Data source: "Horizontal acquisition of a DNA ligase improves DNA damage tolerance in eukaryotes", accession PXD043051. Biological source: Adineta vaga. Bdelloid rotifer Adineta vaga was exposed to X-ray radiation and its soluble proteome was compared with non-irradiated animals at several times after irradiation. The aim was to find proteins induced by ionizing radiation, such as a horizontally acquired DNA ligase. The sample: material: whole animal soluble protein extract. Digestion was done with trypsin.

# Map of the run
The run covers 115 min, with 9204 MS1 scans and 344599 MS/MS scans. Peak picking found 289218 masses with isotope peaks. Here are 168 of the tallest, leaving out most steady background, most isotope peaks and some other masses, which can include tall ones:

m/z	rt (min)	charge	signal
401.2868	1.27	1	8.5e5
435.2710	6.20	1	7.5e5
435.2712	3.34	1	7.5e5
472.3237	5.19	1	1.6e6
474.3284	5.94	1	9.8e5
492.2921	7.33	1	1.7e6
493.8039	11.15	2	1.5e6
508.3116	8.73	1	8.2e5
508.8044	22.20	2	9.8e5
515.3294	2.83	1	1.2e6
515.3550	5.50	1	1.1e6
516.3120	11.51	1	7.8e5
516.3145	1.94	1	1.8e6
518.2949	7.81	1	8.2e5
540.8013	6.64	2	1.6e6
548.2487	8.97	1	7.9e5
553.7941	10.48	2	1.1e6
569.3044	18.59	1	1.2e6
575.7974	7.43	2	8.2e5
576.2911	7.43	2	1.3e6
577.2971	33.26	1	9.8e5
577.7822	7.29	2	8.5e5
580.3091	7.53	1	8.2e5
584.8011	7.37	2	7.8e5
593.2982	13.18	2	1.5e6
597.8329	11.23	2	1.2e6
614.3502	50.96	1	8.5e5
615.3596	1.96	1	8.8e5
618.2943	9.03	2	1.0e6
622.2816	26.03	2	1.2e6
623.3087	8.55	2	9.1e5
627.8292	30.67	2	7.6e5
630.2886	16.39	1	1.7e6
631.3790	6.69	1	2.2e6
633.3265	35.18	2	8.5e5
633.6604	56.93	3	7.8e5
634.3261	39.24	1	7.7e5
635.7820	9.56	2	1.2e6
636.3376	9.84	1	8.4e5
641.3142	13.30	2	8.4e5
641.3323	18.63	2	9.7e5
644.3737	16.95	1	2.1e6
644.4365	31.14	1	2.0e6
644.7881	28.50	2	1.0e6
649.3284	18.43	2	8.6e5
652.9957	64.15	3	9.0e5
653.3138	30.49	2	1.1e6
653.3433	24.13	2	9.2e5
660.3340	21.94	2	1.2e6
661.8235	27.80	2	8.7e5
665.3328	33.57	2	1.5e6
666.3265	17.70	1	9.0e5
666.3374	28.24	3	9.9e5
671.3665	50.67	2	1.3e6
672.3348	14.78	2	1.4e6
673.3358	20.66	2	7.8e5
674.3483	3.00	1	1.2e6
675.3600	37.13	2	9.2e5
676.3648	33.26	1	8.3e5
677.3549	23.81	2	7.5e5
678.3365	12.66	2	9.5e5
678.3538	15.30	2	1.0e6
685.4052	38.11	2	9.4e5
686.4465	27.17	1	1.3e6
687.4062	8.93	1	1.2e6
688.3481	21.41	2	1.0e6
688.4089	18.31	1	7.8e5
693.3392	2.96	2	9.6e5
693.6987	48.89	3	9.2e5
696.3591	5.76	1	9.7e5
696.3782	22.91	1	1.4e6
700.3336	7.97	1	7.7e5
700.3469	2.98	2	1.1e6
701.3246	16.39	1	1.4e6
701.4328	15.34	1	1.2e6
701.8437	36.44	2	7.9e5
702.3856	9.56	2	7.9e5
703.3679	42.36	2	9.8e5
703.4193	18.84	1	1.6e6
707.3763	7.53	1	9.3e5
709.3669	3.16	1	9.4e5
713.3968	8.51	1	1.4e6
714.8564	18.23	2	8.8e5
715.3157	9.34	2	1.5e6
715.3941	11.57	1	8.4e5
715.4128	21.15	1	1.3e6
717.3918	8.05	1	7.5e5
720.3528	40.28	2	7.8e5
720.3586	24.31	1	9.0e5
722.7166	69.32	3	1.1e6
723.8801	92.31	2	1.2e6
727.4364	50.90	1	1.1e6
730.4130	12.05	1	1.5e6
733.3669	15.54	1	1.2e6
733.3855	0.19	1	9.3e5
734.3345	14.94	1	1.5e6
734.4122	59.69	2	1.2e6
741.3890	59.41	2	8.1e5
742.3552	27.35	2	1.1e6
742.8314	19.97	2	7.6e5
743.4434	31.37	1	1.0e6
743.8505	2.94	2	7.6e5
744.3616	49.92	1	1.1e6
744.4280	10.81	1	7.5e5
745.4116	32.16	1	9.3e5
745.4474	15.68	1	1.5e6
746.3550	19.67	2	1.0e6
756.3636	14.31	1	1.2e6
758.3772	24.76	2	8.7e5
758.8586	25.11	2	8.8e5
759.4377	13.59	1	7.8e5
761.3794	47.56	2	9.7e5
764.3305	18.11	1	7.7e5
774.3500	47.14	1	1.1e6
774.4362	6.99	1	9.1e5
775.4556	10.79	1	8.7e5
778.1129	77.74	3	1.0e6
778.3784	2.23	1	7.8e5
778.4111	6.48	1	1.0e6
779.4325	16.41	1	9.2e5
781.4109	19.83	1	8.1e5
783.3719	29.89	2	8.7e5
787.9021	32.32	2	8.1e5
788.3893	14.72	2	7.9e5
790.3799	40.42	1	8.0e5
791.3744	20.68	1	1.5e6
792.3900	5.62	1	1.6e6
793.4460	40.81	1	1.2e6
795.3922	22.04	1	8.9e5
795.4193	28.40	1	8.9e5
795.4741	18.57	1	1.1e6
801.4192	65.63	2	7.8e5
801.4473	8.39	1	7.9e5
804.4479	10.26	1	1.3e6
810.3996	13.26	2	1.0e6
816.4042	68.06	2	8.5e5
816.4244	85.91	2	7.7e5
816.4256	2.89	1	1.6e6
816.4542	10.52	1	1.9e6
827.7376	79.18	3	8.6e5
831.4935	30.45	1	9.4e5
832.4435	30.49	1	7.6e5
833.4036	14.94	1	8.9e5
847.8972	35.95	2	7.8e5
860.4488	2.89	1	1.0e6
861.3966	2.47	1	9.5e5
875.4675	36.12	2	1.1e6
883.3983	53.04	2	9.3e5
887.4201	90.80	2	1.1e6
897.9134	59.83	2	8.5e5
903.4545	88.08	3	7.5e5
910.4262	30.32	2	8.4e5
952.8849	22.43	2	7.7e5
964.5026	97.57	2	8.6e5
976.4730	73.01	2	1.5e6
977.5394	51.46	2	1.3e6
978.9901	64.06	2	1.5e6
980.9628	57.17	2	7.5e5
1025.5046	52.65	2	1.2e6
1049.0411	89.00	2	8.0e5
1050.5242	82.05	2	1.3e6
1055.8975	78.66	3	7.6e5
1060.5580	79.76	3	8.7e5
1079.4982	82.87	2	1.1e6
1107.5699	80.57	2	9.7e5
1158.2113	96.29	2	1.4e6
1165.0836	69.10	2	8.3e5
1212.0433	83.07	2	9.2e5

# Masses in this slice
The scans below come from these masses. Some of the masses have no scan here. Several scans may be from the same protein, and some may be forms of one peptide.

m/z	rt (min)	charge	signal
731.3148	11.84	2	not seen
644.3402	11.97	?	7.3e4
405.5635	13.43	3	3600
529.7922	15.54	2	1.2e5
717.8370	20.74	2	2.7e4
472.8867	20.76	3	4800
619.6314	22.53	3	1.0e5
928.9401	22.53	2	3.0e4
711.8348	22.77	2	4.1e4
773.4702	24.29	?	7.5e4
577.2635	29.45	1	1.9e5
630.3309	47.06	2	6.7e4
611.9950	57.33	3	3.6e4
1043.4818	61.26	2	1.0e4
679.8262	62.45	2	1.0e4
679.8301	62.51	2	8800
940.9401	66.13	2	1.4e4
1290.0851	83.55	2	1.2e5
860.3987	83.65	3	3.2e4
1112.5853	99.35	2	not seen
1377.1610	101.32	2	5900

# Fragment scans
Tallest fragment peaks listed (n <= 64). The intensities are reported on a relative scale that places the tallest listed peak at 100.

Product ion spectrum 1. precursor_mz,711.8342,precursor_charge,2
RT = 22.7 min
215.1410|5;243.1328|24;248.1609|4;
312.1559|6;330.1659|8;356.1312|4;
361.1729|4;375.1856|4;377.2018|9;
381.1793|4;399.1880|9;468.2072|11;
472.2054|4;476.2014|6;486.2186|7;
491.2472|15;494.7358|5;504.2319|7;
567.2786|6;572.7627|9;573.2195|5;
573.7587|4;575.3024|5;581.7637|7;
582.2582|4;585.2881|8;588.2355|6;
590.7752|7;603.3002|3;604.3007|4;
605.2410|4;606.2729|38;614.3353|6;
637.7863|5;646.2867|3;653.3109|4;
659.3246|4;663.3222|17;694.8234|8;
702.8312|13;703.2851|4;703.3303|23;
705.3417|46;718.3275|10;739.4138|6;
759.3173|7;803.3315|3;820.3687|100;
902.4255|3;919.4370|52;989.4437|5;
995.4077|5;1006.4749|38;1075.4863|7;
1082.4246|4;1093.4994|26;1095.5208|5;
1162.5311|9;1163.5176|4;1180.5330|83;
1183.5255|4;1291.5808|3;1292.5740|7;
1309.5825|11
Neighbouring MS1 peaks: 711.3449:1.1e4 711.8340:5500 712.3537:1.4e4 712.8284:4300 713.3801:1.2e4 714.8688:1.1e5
Sequences that fit: {"LESSSVDVDNETK": "moderate"}
What each peak is: a2 215.1410, b2 243.1328, y2 248.1609, b3-H2O 312.1559, b3 330.1659, internal-SSSV 361.1729, y3 377.2018, b4-H2O 399.1880, b5-H2O 486.2186, y4 491.2472, y9-H2O++ 494.7358, b5 504.2319, a6 575.3024, y11-H2O++ 581.7637, y11-NH3++ 582.2582, b6-H2O 585.2881, y11++ 590.7752, b6 603.3002, y5 606.2729, y12-H2O++ 646.2867, precursor-H2O++ 702.8312, y6 705.3417, b7 718.3275, y7-NH3 803.3315, y7 820.3687, y8 919.4370, y9-NH3 989.4437, y9 1006.4749, y10-H2O 1075.4863, y10 1093.4994, y11-H2O 1162.5311, y11-NH3 1163.5176, y11 1180.5330, y12-H2O 1291.5808, y12 1309.5825

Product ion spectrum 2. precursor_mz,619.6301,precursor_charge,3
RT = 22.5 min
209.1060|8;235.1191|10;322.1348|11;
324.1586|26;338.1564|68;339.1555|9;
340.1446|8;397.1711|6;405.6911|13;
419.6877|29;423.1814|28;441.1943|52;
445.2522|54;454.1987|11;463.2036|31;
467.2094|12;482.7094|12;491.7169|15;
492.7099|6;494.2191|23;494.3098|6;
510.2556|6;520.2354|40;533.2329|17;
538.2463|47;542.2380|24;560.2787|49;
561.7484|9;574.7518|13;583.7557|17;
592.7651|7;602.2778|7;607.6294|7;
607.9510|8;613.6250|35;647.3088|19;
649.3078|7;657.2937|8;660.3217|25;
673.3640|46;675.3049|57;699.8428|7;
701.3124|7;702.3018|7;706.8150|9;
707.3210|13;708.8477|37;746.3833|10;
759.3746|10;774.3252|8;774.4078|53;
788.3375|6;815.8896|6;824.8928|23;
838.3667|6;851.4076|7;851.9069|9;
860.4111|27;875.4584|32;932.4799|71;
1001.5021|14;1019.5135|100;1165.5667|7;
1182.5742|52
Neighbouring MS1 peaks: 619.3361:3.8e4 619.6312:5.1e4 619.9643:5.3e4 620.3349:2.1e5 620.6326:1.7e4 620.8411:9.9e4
Sequences that fit: {"HAMTPHYSGTTLDAQAR": "very strong"}
Source protein: Formate dehydrogenase (XAT740_LOCUS43015, A0A815X3E6, Adineta ricciae)
What each peak is: b2 209.1060, internal-PH 235.1191, b3-H2O 322.1348, b6++ 338.1564, b3 340.1446, b7++ 419.6877, b4-H2O 423.1814, b4 441.1943, y4 445.2522, b8-H2O++ 454.1987, b8++ 463.2036, internal-MTPH 467.2094, b9-H2O++ 482.7094, b9++ 491.7169, y10++ 510.2556, b5-H2O 520.2354, b10-H2O++ 533.2329, b5 538.2463, b10++ 542.2380, y5 560.2787, b11-H2O++ 583.7557, b11++ 592.7651, precursor-H2O+++ 613.6250, a6 647.3088, b12++ 649.3078, b6-H2O 657.2937, y12++ 660.3217, y6 673.3640, b6 675.3049, y13-H2O++ 699.8428, b13++ 706.8150, b13++ iso1 707.3210, y13++ 708.8477, y14++ 759.3746, y7 774.4078, y15-H2O++ 815.8896, y15++ 824.8928, b7 838.3667, y16-H2O++ 851.4076, y16-NH3++ 851.9069, y16++ 860.4111, y8 875.4584, y9 932.4799, y10-H2O 1001.5021, y10 1019.5135, y11 1182.5742

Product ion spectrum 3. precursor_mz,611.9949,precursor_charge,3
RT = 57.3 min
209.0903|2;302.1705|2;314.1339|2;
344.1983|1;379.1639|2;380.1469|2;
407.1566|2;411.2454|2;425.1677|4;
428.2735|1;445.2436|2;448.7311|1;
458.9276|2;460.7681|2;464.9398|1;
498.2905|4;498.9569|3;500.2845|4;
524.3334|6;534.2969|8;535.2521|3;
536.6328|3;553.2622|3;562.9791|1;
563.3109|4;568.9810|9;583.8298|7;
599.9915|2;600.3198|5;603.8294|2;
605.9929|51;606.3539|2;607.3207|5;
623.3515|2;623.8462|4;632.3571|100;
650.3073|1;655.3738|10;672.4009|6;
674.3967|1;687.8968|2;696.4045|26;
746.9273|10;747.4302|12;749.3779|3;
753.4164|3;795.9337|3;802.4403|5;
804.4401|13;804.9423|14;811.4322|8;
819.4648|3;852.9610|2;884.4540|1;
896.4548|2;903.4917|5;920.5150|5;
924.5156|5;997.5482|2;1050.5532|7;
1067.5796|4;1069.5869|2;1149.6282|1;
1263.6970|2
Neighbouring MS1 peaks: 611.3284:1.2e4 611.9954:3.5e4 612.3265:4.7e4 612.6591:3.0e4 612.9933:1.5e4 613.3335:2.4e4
Sequences that fit: {"EPDSKPIFTFMLRPR": "very strong"}
Source protein: Ig-like domain-containing protein (EDS130_LOCUS4073, A0A813RV22, Adineta ricciae)
What each peak is: b2-H2O 209.0903, a3 314.1339, y3-NH3 411.2454, y3 428.2735, b8-H2O++ 448.7311, y7++ 460.7681, y12+++ 498.2905, y4-NH3 524.3334, y8++ 534.2969, y13+++ 536.6328, y14+++ 568.9810, precursor-H2O+++ 605.9929, y5-NH3 655.3738, y5 672.4009, y12++ 746.9273, y12++ iso1 747.4302, b7-H2O 749.3779, y13-NH3++ 795.9337, y6-NH3 802.4403, y13++ 804.4401, y13++ iso1 804.9423, y6 819.4648, y14++ 852.9610, b8-H2O 896.4548, y7-NH3 903.4917, y7 920.5150, y8-NH3 1050.5532, y8 1067.5796

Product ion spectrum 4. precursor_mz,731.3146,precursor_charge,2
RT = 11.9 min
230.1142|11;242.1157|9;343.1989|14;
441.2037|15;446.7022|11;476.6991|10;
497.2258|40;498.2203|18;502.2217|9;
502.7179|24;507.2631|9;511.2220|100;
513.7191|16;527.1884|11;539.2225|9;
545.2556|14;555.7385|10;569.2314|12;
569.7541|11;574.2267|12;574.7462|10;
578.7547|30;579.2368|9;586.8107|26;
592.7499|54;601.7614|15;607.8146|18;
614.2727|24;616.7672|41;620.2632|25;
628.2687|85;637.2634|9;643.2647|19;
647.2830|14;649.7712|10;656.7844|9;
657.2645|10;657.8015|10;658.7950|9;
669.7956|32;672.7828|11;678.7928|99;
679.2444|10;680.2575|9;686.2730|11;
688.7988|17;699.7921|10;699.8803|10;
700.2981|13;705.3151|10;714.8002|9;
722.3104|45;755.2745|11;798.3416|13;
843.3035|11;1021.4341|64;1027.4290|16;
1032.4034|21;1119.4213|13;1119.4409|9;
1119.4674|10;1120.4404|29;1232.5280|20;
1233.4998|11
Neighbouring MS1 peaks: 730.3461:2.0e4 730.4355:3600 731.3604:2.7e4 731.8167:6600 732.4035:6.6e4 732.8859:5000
Sequences that fit: {"TQLSDHDSHYATS": "very strong"}
Source protein: Ig-like domain-containing protein (EDS130_LOCUS4073, A0A813RV22, Adineta ricciae)
What each peak is: b2 230.1142, b3 343.1989, y4 441.2037, b9-H2O++ 502.2217, b9++ 511.2220, b5 545.2556, b10++ 592.7499, y11++ 616.7672, b11++ 628.2687, y6-H2O 647.2830, b12-H2O++ 669.7956, b12++ 678.7928, precursor-H2O++ 722.3104, b9 1021.4341, y9 1032.4034, y10 1119.4409, y11 1232.5280

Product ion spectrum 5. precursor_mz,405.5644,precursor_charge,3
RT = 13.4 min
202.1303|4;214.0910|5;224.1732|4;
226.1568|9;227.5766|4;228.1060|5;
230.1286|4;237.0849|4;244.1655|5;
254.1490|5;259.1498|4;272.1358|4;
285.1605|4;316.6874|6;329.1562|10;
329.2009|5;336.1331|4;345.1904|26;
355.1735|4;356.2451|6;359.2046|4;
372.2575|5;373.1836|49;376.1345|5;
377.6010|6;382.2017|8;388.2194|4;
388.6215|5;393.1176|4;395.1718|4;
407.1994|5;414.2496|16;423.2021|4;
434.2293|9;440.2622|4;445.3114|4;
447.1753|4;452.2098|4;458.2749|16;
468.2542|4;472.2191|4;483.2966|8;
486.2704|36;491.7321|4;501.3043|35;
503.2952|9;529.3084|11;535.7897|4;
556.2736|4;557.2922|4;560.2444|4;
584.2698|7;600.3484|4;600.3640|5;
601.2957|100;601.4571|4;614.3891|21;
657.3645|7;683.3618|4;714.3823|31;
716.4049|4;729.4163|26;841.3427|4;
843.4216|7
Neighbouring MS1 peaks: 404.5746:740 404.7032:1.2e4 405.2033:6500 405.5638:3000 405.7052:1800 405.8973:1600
Sequences that fit: {"RDTLEVEKPK": "very strong"}
Source protein: Ig-like domain-containing protein (EDS130_LOCUS4073, A0A813RV22, Adineta ricciae)
What each peak is: y2-H2O 226.1568, y2 244.1655, b2 272.1358, a3 345.1904, b3-H2O 355.1735, y3 372.2575, b3 373.1836, a4 458.2749, b4-H2O 468.2542, y4-H2O 483.2966, b4 486.2704, y4 501.3043, b6 714.3823, y6 729.4163, b7 843.4216

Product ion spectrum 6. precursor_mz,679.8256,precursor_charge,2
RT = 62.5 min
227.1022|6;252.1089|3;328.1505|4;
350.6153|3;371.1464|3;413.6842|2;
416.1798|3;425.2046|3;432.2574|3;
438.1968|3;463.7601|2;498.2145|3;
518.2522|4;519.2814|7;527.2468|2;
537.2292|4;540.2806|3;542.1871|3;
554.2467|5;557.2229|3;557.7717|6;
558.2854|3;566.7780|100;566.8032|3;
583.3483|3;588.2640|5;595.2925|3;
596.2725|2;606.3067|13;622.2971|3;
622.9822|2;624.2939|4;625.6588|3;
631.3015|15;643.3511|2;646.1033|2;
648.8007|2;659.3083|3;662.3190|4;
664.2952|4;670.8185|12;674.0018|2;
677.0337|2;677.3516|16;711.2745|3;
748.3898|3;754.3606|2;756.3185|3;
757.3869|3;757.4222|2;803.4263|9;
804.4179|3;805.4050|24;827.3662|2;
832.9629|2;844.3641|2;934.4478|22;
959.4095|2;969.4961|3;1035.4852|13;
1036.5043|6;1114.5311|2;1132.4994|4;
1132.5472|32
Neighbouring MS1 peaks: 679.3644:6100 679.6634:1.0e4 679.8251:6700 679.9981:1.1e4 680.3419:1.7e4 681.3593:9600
Sequences that fit: {"PEPTEGAASETAAK": "very strong"}
Source protein: Ig-like domain-containing protein (EDS130_LOCUS4073, A0A813RV22, Adineta ricciae)
What each peak is: b2 227.1022, internal-EPT 328.1505, b4 425.2046, y11++ 518.2522, y5 519.2814, internal-PTEGAA 527.2468, b5 554.2467, y12-H2O++ 557.7717, y12++ 566.7780, y6 606.3067, y13-H2O++ 622.2971, y13++ 631.3015, b7-H2O 664.2952, precursor-H2O++ 670.8185, y7 677.3516, y8 748.3898, y9 805.4050, y10 934.4478, y11 1035.4852, y12-H2O 1114.5311, y12 1132.5472

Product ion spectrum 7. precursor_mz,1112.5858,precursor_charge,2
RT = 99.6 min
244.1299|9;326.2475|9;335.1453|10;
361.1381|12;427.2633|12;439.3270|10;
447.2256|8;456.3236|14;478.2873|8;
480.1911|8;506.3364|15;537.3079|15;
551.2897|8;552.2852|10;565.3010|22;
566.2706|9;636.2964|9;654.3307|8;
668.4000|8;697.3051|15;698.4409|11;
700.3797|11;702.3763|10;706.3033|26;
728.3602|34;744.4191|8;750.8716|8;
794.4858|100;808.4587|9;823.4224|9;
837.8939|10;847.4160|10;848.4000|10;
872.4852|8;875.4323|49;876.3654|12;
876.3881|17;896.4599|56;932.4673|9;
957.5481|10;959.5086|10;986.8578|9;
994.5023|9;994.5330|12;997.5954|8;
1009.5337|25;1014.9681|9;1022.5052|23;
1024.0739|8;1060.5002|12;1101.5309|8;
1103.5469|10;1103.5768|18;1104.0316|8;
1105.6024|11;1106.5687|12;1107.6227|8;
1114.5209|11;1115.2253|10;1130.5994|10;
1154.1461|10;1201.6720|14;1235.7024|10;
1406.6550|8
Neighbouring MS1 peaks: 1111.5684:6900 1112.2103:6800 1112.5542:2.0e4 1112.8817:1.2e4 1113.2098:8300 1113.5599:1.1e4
Sequences that fit: none found

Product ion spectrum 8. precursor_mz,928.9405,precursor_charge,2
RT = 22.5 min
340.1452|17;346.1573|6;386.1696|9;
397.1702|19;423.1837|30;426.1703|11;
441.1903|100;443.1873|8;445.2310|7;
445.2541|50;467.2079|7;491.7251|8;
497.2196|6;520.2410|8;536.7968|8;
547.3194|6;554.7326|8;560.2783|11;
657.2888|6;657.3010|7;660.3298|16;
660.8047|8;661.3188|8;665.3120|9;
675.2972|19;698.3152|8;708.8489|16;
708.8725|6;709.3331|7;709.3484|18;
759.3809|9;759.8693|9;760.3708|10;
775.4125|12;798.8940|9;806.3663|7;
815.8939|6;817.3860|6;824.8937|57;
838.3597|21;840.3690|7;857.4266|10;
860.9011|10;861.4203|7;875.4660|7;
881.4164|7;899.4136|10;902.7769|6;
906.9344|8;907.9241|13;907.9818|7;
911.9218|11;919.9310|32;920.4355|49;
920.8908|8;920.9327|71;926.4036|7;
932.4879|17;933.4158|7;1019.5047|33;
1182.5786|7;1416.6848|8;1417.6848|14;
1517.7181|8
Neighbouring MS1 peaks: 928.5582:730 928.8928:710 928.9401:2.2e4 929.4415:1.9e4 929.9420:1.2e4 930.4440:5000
Same neutral mass as scan 2, at another charge and at about the same time. Recurring here: scan 2's y8, y9, y10, y11, y12++, y13++, y14++ and y15++.
Sequences that fit: {"HAMTPHYSGTTLDAQAR": "very strong"}
Source protein: Formate dehydrogenase (XAT740_LOCUS43015, A0A815X3E6, Adineta ricciae)
What each peak is: b3 340.1452, internal-DAQA 386.1696, b4-H2O 423.1837, b4 441.1903, y4 445.2541, internal-MTPH 467.2079, b5-H2O 520.2410, y5 560.2783, b6-H2O 657.2888, y12++ 660.3298, b6 675.2972, y13++ 708.8489, y13++ iso1 709.3484, y14++ 759.3809, b15++ 806.3663, y15-H2O++ 815.8939, y15++ 824.8937, b7 838.3597, y8 875.4660, precursor-H2O++ 919.9310, precursor-NH3++ 920.4355, precursor-NH3++ iso1 920.9327, y9 932.4879, y10 1019.5047, y11 1182.5786, y13 1416.6848, y13 iso1 1417.6848, y14 1517.7181

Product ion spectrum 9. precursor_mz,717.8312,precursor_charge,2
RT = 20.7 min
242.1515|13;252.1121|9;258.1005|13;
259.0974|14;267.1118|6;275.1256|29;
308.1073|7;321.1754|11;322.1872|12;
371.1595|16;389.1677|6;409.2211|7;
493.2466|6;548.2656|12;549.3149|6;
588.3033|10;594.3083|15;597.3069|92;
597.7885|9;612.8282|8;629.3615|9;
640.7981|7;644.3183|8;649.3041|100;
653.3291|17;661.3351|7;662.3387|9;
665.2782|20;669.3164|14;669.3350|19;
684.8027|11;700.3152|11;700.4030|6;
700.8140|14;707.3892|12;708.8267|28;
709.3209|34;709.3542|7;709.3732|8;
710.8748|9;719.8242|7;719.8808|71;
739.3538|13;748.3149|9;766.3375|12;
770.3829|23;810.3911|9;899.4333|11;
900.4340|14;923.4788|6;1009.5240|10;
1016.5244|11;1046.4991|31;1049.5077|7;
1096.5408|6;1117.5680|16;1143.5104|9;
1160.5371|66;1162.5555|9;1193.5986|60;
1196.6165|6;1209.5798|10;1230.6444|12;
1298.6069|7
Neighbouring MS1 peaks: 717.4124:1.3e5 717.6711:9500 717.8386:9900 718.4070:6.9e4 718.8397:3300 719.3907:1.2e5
Sequences that fit: {"HHNFETPYAYR": "very strong"}
Source protein: Ig-like domain-containing protein (EDS130_LOCUS4073, A0A813RV22, Adineta ricciae)
What each peak is: b2 275.1256, b3-H2O 371.1595, b3 389.1677, y3 409.2211, y10-NH3++ 640.7981, y10++ 649.3041, b5 665.2782, y5 669.3350, precursor-H2O++ 708.8267, precursor-NH3++ 709.3209, b6-H2O 748.3149, b6 766.3375, y6 770.3829, y7 899.4333, y8 1046.4991, y9-NH3 1143.5104, y9 1160.5371

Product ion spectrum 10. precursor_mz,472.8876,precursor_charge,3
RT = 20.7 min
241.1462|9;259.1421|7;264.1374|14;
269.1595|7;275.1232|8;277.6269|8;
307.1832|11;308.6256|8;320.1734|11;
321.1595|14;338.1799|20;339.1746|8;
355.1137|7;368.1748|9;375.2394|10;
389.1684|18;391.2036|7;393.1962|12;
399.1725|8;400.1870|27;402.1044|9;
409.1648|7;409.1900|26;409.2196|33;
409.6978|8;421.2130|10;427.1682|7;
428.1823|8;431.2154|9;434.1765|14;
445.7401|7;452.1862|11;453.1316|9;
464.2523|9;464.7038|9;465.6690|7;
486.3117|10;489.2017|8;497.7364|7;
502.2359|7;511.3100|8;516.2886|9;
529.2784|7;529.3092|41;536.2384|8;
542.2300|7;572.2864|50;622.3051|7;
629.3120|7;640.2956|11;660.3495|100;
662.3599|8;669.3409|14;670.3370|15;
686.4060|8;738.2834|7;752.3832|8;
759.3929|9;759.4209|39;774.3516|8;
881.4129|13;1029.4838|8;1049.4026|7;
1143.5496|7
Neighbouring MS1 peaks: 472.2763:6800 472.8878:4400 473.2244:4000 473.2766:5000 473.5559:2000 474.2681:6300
Relative to scan 9, the neutral mass is about 18.01 Da lighter. Shared peaks include that scan's b2, b3, y3 and y5. Moved by the same mass, divided by the ion's charge: scan 9's y6 to 752.3832, y7 to 881.4129, y10++ to 640.2956.
Sequences that fit: {"HHNFET[Dehydrated]PYAYR": "moderate", "HHNFE[Dehydrated]TPYAYR": "very weak"}
Source protein: Ig-like domain-containing protein (EDS130_LOCUS4073, A0A813RV22, Adineta ricciae)
What each peak is (first sequence): b2 275.1232, y2-H2O 320.1734, y2-NH3 321.1595, y2 338.1799, y6-NH3++ 368.1748, b3 389.1684, y3 409.2196, b4 536.2384, y4 572.2864, y10++ 640.2956, y5 669.3409, y6 752.3832, y7 881.4129

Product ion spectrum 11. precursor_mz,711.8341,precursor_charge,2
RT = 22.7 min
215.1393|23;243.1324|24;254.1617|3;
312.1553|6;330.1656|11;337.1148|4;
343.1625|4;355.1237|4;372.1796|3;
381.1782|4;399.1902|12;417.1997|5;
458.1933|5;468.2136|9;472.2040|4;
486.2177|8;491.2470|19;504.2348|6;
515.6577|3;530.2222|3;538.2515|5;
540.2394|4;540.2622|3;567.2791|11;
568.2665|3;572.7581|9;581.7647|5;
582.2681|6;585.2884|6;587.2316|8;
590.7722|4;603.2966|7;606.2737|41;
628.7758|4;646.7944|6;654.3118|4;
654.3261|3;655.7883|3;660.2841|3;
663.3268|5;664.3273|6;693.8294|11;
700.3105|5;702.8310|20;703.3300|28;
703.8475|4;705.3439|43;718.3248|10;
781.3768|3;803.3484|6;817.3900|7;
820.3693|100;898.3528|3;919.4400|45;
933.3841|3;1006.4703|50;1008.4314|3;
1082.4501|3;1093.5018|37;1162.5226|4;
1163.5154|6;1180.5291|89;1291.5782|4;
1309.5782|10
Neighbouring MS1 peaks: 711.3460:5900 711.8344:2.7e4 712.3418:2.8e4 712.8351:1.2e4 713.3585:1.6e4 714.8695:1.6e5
Sequences that fit: {"LESSSVDVDNETK": "moderate"}
What each peak is: a2 215.1393, b2 243.1324, b3-H2O 312.1553, b3 330.1656, b4-H2O 399.1902, b4 417.1997, b5-H2O 486.2177, y4 491.2470, b5 504.2348, y10-H2O++ 538.2515, y11-H2O++ 581.7647, y11-H2O++ iso1 582.2681, b6-H2O 585.2884, y11++ 590.7722, b6 603.2966, y5 606.2737, b7-H2O 700.3105, precursor-H2O++ 702.8310, precursor-NH3++ 703.3300, y6 705.3439, b7 718.3248, y7-NH3 803.3484, b8 817.3900, y7 820.3693, y8 919.4400, y9 1006.4703, y10 1093.5018, y11-H2O 1162.5226, y11-NH3 1163.5154, y11 1180.5291, y12-H2O 1291.5782, y12 1309.5782

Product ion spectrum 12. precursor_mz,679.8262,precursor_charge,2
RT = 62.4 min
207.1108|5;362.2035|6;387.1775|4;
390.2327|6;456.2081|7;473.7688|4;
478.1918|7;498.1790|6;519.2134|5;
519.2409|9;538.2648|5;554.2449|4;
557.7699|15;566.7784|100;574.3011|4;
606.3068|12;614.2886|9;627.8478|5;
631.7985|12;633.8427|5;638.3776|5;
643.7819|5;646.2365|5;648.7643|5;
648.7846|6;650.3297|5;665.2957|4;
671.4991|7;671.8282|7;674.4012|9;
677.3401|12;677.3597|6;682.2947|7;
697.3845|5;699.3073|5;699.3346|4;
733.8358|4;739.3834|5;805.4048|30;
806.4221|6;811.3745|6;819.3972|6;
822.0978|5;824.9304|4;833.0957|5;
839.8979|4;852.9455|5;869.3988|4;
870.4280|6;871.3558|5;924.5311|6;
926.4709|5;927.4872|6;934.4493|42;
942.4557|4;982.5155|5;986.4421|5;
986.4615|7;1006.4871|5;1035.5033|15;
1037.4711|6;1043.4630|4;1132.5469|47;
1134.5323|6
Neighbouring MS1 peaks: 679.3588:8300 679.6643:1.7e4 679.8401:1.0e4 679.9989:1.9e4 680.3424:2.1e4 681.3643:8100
The same precursor as scan 6 and at about the same time. The peaks in common include scan 6's b5, y6, y7, y9, y10, y11, y12 and y12++.
Sequences that fit: {"PEPTEGAASETAAK": "very strong"}
Source protein: Ig-like domain-containing protein (EDS130_LOCUS4073, A0A813RV22, Adineta ricciae)
What each peak is: y4 390.2327, internal-PTEGA 456.2081, b5 554.2449, y12-H2O++ 557.7699, y12++ 566.7784, y6 606.3068, y7 677.3401, b7 682.2947, y9 805.4048, y10 934.4493, y11 1035.5033, y12 1132.5469

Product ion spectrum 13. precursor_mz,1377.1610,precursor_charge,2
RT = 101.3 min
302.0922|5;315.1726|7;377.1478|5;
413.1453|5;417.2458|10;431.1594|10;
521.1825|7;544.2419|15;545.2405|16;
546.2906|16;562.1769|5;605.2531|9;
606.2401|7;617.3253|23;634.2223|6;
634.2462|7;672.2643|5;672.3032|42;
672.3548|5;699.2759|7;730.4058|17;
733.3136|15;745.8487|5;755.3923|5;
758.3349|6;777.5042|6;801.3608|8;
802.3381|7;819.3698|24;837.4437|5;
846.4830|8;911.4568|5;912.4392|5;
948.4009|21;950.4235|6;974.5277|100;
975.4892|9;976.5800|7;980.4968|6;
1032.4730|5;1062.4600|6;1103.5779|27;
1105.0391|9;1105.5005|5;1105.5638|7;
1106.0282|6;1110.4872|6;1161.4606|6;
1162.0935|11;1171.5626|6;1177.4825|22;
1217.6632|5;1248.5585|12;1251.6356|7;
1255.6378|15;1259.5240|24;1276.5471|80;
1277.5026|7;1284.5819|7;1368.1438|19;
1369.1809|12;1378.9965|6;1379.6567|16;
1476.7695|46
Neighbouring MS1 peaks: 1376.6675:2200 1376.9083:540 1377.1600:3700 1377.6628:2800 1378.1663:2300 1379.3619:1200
Sequences that fit: not identified

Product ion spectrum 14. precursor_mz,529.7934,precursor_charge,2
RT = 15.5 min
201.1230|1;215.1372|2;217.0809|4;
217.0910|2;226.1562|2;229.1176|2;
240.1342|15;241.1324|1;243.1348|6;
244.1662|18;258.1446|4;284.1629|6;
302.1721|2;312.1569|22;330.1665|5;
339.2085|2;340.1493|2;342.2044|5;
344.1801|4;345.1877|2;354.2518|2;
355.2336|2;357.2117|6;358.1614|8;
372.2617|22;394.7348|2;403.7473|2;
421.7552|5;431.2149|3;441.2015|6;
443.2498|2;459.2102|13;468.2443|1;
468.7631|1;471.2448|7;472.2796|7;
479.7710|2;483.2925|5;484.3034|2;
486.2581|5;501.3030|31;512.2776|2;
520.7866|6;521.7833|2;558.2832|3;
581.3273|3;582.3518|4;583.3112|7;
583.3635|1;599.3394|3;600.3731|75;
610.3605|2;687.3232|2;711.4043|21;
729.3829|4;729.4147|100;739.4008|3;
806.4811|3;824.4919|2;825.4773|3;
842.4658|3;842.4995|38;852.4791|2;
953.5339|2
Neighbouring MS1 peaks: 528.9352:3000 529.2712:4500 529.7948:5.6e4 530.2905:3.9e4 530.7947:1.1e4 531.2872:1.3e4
Relative to scan 5, this peptide measures about 156.10 Da lighter. Shared peaks include that scan's y2, y3, y4 and y6. Shifted by that mass: that scan's b3 to 217.0809 (b2 here), b4 to 330.1665 (b3 here), b6 to 558.2832 (b5 here), b7 to 687.3232 (b6 here).
Sequences that fit: {"DTLEVEKPK": "very strong"}
Source protein: Ig-like domain-containing protein (EDS130_LOCUS4073, A0A813RV22, Adineta ricciae)
What each peak is: internal-EV-CO 201.1230, b2 217.0809, y2-H2O 226.1562, internal-EV 229.1176, internal-EK-H2O 240.1342, internal-LE 243.1348, y2 244.1662, internal-EK 258.1446, a3 302.1721, b3-H2O 312.1569, b3 330.1665, internal-EVE-H2O 340.1493, internal-LEV 342.2044, internal-TLE 344.1801, y3-H2O 354.2518, y3-NH3 355.2336, internal-VEK 357.2117, internal-EVE 358.1614, y3 372.2617, y7++ 421.7552, a4 431.2149, b4-H2O 441.2015, internal-TLEV 443.2498, b4 459.2102, internal-LEVE 471.2448, y8++ 472.2796, y4-H2O 483.2925, internal-EVEK 486.2581, y4 501.3030, precursor-H2O++ 520.7866, b5 558.2832, y5 600.3731, b6 687.3232, y6-H2O 711.4043, y6 729.4147, y7-H2O 824.4919, y7-NH3 825.4773, y7 842.4995

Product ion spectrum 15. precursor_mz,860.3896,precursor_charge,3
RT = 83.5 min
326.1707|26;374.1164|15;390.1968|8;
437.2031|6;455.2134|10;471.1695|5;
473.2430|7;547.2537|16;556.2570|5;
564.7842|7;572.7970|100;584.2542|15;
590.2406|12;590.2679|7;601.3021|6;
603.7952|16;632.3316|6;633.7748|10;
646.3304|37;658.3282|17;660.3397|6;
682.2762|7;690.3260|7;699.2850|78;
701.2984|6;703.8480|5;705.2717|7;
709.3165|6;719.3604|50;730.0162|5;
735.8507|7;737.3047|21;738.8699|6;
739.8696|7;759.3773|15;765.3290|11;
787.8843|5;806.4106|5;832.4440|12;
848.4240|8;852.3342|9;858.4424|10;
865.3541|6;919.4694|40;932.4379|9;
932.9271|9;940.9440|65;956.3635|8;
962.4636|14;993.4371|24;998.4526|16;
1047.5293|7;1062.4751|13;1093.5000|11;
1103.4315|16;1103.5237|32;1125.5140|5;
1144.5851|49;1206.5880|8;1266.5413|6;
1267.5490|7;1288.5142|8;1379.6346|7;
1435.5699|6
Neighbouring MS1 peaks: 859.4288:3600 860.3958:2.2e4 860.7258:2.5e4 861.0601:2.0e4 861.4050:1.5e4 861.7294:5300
Sequences that fit: {"DEEPLDPC[Carbamidomethyl]FGQFPQSISLEEGGK": "very strong"}
Source protein: Ig-like domain-containing protein (EDS130_LOCUS4073, A0A813RV22, Adineta ricciae)
What each peak is: internal-PLD 326.1707, b3 374.1164, y4 390.1968, internal-EPLD 455.2134, b4 471.1695, a5 556.2570, y11++ 572.7970, b5 584.2542, internal-PC[Carbamidomethyl]FGQ 590.2406, y6 632.3316, y12++ 646.3304, b6 699.2850, y7 719.3604, internal-PC[Carbamidomethyl]FGQF 737.3047, y14++ 738.8699, y8 832.4440, y9 919.4694, y17-NH3++ 932.4379, y17++ 940.9440, b8 956.3635, y18++ 998.4526, y10 1047.5293, b9 1103.4315, y20++ 1103.5237, y11 1144.5851, b11 1288.5142, b12 1435.5699

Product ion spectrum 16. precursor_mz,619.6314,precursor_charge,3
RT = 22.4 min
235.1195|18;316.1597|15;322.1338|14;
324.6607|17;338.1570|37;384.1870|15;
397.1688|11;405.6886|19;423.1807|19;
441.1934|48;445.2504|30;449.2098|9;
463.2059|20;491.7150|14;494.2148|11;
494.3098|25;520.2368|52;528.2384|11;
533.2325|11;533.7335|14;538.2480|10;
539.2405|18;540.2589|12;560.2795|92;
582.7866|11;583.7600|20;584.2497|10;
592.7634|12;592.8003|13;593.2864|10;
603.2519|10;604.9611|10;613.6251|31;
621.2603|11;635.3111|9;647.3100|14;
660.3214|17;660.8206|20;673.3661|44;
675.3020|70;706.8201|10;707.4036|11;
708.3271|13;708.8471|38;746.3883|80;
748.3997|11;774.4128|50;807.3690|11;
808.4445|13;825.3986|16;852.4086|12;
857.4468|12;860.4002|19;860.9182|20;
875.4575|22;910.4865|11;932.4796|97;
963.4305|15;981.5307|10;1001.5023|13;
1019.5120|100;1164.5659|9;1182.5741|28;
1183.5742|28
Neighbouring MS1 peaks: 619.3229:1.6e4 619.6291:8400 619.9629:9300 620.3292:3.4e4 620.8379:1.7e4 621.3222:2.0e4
Same precursor as scan 2 and at about the same time. Shared peaks include that scan's y7, y8, y9, y10, y11, y12++, y13++ and y16++.
Sequences that fit: {"HAMTPHYSGTTLDAQAR": "very strong"}
Source protein: Formate dehydrogenase (XAT740_LOCUS43015, A0A815X3E6, Adineta ricciae)
What each peak is: internal-PH 235.1195, b3-H2O 322.1338, b6++ 338.1570, b4-H2O 423.1807, b4 441.1934, y4 445.2504, b8++ 463.2059, b9++ 491.7150, b5-H2O 520.2368, b10-H2O++ 533.2325, b10-H2O++ iso1 533.7335, b5 538.2480, y5 560.2795, y11-H2O++ 582.7866, b11-H2O++ 583.7600, b11++ 592.7634, precursor-H2O+++ 613.6251, a6 647.3100, y12++ 660.3214, y12++ iso1 660.8206, y6 673.3661, b6 675.3020, b13++ 706.8201, y13++ 708.8471, y7 774.4128, y8-H2O 857.4468, y16++ 860.4002, y8 875.4575, y9 932.4796, y10-H2O 1001.5023, y10 1019.5120, y11-H2O 1164.5659, y11 1182.5741, y11 iso1 1183.5742

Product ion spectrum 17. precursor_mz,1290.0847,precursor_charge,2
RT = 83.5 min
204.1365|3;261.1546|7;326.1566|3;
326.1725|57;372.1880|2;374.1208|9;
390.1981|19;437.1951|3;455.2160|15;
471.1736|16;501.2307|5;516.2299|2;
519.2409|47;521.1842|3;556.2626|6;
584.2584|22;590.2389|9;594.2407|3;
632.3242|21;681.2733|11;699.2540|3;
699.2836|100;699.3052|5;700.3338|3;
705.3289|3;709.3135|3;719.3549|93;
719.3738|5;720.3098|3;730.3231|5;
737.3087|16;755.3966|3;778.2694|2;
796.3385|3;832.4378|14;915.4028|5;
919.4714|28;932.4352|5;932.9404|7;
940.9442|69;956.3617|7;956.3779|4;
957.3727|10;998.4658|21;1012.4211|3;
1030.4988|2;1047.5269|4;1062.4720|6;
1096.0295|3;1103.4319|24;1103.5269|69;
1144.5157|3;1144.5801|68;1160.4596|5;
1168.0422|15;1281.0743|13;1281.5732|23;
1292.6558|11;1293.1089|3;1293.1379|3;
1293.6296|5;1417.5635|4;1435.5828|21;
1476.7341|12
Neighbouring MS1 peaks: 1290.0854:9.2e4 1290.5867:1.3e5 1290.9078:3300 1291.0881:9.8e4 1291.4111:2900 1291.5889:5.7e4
The same neutral mass as scan 15, in a different charge state and at about the same time. The peaks in common include scan 15's y7, y8, y9, y10, y11, y17++, y18++ and y20++.
Sequences that fit: {"DEEPLDPC[Carbamidomethyl]FGQFPQSISLEEGGK": "very strong"}
Source protein: Ig-like domain-containing protein (EDS130_LOCUS4073, A0A813RV22, Adineta ricciae)
What each peak is: y2 204.1365, y3 261.1546, internal-PLD 326.1725, y4-H2O 372.1880, b3 374.1208, y4 390.1981, internal-EPLD 455.2160, b4 471.1736, y5-H2O 501.2307, y5 519.2409, a5 556.2626, b5 584.2584, internal-PC[Carbamidomethyl]FGQ 590.2389, y6 632.3242, b6-H2O 681.2733, b6 699.2836, y7 719.3549, internal-PLDPC[Carbamidomethyl]F 730.3231, internal-PC[Carbamidomethyl]FGQF 737.3087, b7 796.3385, y8 832.4378, y9 919.4714, y17-NH3++ 932.4352, y17-NH3++ iso1 932.9404, y17++ 940.9442, b8 956.3617, y18++ 998.4658, y10-NH3 1030.4988, y10 1047.5269, b9 1103.4319, y20++ 1103.5269, y11 1144.5801, b10 1160.4596, y21++ 1168.0422, precursor-H2O++ 1281.0743, precursor-NH3++ 1281.5732, b12-H2O 1417.5635, b12 1435.5828, y14 1476.7341

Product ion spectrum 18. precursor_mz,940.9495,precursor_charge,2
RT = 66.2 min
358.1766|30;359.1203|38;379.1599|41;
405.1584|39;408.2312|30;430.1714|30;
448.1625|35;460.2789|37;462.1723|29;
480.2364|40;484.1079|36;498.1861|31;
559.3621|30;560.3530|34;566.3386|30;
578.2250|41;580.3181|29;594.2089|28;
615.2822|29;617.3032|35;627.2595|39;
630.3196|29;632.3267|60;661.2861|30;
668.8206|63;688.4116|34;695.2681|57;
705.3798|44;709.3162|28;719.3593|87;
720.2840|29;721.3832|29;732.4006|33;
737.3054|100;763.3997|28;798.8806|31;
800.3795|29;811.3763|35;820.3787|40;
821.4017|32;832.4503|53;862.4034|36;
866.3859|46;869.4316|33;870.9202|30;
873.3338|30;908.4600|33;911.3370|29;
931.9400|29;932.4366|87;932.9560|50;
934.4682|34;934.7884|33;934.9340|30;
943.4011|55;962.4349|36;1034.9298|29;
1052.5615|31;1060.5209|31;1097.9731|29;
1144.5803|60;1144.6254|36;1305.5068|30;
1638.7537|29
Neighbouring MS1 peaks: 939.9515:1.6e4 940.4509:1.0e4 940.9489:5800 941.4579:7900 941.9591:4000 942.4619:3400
Compared with scan 15, the neutral mass is about 698.26 Da lighter. The peaks in common include that scan's y6, y7, y8 and y11. Shifted by that mass: that scan's b9 to 405.1584 (b3 here), b12 to 737.3054 (b6 here).
Sequences that fit: {"PC[Carbamidomethyl]FGQFPQSISLEEGGK": "strong"}
Source protein: Ig-like domain-containing protein (EDS130_LOCUS4073, A0A813RV22, Adineta ricciae)
What each peak is: b3 405.1584, b4 462.1723, y6 632.3267, a6 709.3162, y7 719.3593, b6-NH3 720.2840, b6 737.3054, y8 832.4503, precursor-H2O++ 931.9400, precursor-NH3++ 932.4366, b8 962.4349, y11 1144.5803

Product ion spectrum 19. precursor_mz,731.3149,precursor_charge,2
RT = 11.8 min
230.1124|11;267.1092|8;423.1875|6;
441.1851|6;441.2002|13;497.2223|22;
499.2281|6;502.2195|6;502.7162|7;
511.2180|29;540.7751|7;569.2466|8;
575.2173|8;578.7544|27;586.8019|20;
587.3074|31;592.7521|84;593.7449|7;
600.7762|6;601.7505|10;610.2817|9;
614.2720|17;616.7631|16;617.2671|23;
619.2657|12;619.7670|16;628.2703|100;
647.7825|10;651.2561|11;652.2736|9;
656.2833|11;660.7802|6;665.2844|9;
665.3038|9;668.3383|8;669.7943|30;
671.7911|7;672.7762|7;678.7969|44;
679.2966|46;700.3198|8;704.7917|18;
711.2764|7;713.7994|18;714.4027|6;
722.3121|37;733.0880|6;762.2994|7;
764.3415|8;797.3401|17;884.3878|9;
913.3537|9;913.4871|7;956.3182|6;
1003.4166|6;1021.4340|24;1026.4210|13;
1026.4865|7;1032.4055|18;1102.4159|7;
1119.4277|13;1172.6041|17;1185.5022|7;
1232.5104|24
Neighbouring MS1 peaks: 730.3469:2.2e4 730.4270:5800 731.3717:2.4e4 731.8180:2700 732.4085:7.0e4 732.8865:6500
The same precursor as scan 4 and at about the same time. Shared peaks include scan 4's b10++, b11++, b12++, y4, y9, y10, y11 and y11++.
Sequences that fit: {"TQLSDHDSHYATS": "very strong"}
Source protein: Ig-like domain-containing protein (EDS130_LOCUS4073, A0A813RV22, Adineta ricciae)
What each peak is: b2 230.1124, y4-H2O 423.1875, y4 441.2002, b9-H2O++ 502.2195, b9-NH3++ 502.7162, b9++ 511.2180, b10++ 592.7521, y11++ 616.7631, y11++ iso1 617.2671, b11-H2O++ 619.2657, b11-NH3++ 619.7670, b11++ 628.2703, y6 665.2844, b12-H2O++ 669.7943, y12-H2O++ 671.7911, b12++ 678.7969, b12++ iso1 679.2966, precursor-H2O++ 722.3121, y7-H2O 762.2994, b7 797.3401, b8 884.3878, b9-H2O 1003.4166, b9 1021.4340, y9 1032.4055, y10 1119.4277, y11 1232.5104

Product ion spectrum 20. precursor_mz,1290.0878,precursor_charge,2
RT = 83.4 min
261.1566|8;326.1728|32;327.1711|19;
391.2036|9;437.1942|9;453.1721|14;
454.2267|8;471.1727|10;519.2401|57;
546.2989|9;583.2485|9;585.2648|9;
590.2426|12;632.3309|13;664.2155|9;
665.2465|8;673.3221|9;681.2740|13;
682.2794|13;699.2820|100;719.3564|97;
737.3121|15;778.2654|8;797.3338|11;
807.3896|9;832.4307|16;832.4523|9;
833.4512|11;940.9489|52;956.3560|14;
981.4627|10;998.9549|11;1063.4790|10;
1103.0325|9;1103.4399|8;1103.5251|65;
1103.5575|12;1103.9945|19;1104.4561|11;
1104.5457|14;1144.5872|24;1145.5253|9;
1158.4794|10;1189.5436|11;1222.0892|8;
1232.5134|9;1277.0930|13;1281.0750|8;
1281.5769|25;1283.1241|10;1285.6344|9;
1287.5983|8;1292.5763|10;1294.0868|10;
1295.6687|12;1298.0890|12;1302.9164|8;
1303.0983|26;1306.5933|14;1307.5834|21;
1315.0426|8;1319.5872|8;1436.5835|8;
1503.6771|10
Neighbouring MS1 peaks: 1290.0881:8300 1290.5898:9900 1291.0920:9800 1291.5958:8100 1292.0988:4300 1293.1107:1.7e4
Same precursor as scan 17 and at about the same time. Recurring here: scan 17's y3, y5, y6, y7, y8, y11, y17++ and y20++.
Sequences that fit: {"DEEPLDPC[Carbamidomethyl]FGQFPQSISLEEGGK": "very strong"}
Source protein: Ig-like domain-containing protein (EDS130_LOCUS4073, A0A813RV22, Adineta ricciae)
What each peak is: y3 261.1566, internal-PLD 326.1728, b4 471.1727, y5 519.2401, internal-PC[Carbamidomethyl]FGQ 590.2426, y6 632.3309, b6-H2O 681.2740, b6 699.2820, y7 719.3564, internal-PC[Carbamidomethyl]FGQF 737.3121, y8 832.4307, y17++ 940.9489, b8 956.3560, b9 1103.4399, y20++ 1103.5251, y11 1144.5872, precursor-H2O++ 1281.0750, precursor-NH3++ 1281.5769

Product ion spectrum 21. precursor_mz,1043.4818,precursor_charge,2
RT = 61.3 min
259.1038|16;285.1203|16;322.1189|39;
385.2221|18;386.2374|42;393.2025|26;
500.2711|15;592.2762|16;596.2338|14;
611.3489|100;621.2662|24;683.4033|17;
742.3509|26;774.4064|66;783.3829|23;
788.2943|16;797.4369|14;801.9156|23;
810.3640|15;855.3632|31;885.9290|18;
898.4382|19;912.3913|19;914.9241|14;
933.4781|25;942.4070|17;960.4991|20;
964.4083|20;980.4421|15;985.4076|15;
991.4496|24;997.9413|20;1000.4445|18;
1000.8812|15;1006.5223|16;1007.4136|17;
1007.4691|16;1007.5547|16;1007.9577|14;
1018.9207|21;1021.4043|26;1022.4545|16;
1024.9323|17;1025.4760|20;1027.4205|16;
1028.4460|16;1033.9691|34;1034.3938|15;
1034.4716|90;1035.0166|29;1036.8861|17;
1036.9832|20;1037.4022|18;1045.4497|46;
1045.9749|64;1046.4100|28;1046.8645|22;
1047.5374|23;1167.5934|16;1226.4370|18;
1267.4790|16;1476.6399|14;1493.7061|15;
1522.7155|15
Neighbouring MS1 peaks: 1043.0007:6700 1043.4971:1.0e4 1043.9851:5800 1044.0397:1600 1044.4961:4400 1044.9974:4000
Sequences that fit: {"SN[Ammonia-loss]HIEGYAGDVWYPQPAAK": "moderate"}
Source protein: Formate dehydrogenase (XAT740_LOCUS43015, A0A815X3E6, Adineta ricciae), if the peptide is right
What each peak is: b3 322.1189, y4 386.2374, y6 611.3489, b6 621.2662, y7 774.4064, b8 855.3632, b9 912.3913, y8 960.4991, y18-NH3++ 991.4496, b10 1027.4205, precursor-H2O++ 1034.4716, y14 1522.7155

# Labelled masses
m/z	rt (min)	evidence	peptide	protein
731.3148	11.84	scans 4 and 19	TQLSDHDSHYATS	Ig-like domain-containing protein (A0A813RV22)
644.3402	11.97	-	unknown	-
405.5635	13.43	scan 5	RDTLEVEKPK	Ig-like domain-containing protein (A0A813RV22)
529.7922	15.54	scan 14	DTLEVEKPK	Ig-like domain-containing protein (A0A813RV22)
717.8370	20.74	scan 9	HHNFETPYAYR	Ig-like domain-containing protein (A0A813RV22)
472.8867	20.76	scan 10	HHNFET[Dehydrated]PYAYR (site uncertain)	Ig-like domain-containing protein (A0A813RV22)
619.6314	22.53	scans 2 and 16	HAMTPHYSGTTLDAQAR	Formate dehydrogenase (A0A815X3E6)
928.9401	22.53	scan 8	HAMTPHYSGTTLDAQAR	Formate dehydrogenase (A0A815X3E6)
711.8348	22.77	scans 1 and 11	LESSSVDVDNETK (uncertain)	-
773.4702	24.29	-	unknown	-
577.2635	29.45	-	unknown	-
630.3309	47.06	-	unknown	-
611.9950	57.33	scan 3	EPDSKPIFTFMLRPR	Ig-like domain-containing protein (A0A813RV22)
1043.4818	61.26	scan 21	SN[Ammonia-loss]HIEGYAGDVWYPQPAAK (uncertain)	Formate dehydrogenase (A0A815X3E6), if the peptide is right
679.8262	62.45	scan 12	PEPTEGAASETAAK	Ig-like domain-containing protein (A0A813RV22)
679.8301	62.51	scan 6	PEPTEGAASETAAK	Ig-like domain-containing protein (A0A813RV22)
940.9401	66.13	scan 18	PC[Carbamidomethyl]FGQFPQSISLEEGGK	Ig-like domain-containing protein (A0A813RV22)
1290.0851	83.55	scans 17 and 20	DEEPLDPC[Carbamidomethyl]FGQFPQSISLEEGGK	Ig-like domain-containing protein (A0A813RV22)
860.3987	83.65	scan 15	DEEPLDPC[Carbamidomethyl]FGQFPQSISLEEGGK	Ig-like domain-containing protein (A0A813RV22)
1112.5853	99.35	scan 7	unknown	-
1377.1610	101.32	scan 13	unknown	-

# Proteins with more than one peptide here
- Scans 3, 4, 5, 6, 9, 10, 12, 14, 15, 17, 18, 19 and 20: 8 peptides of Ig-like domain-containing protein (EDS130_LOCUS4073, A0A813RV22, Adineta ricciae). These scans cover residues 26-36, 82-96, 125-137, 227-236, 377-390 and 674-696 of its 773 residues.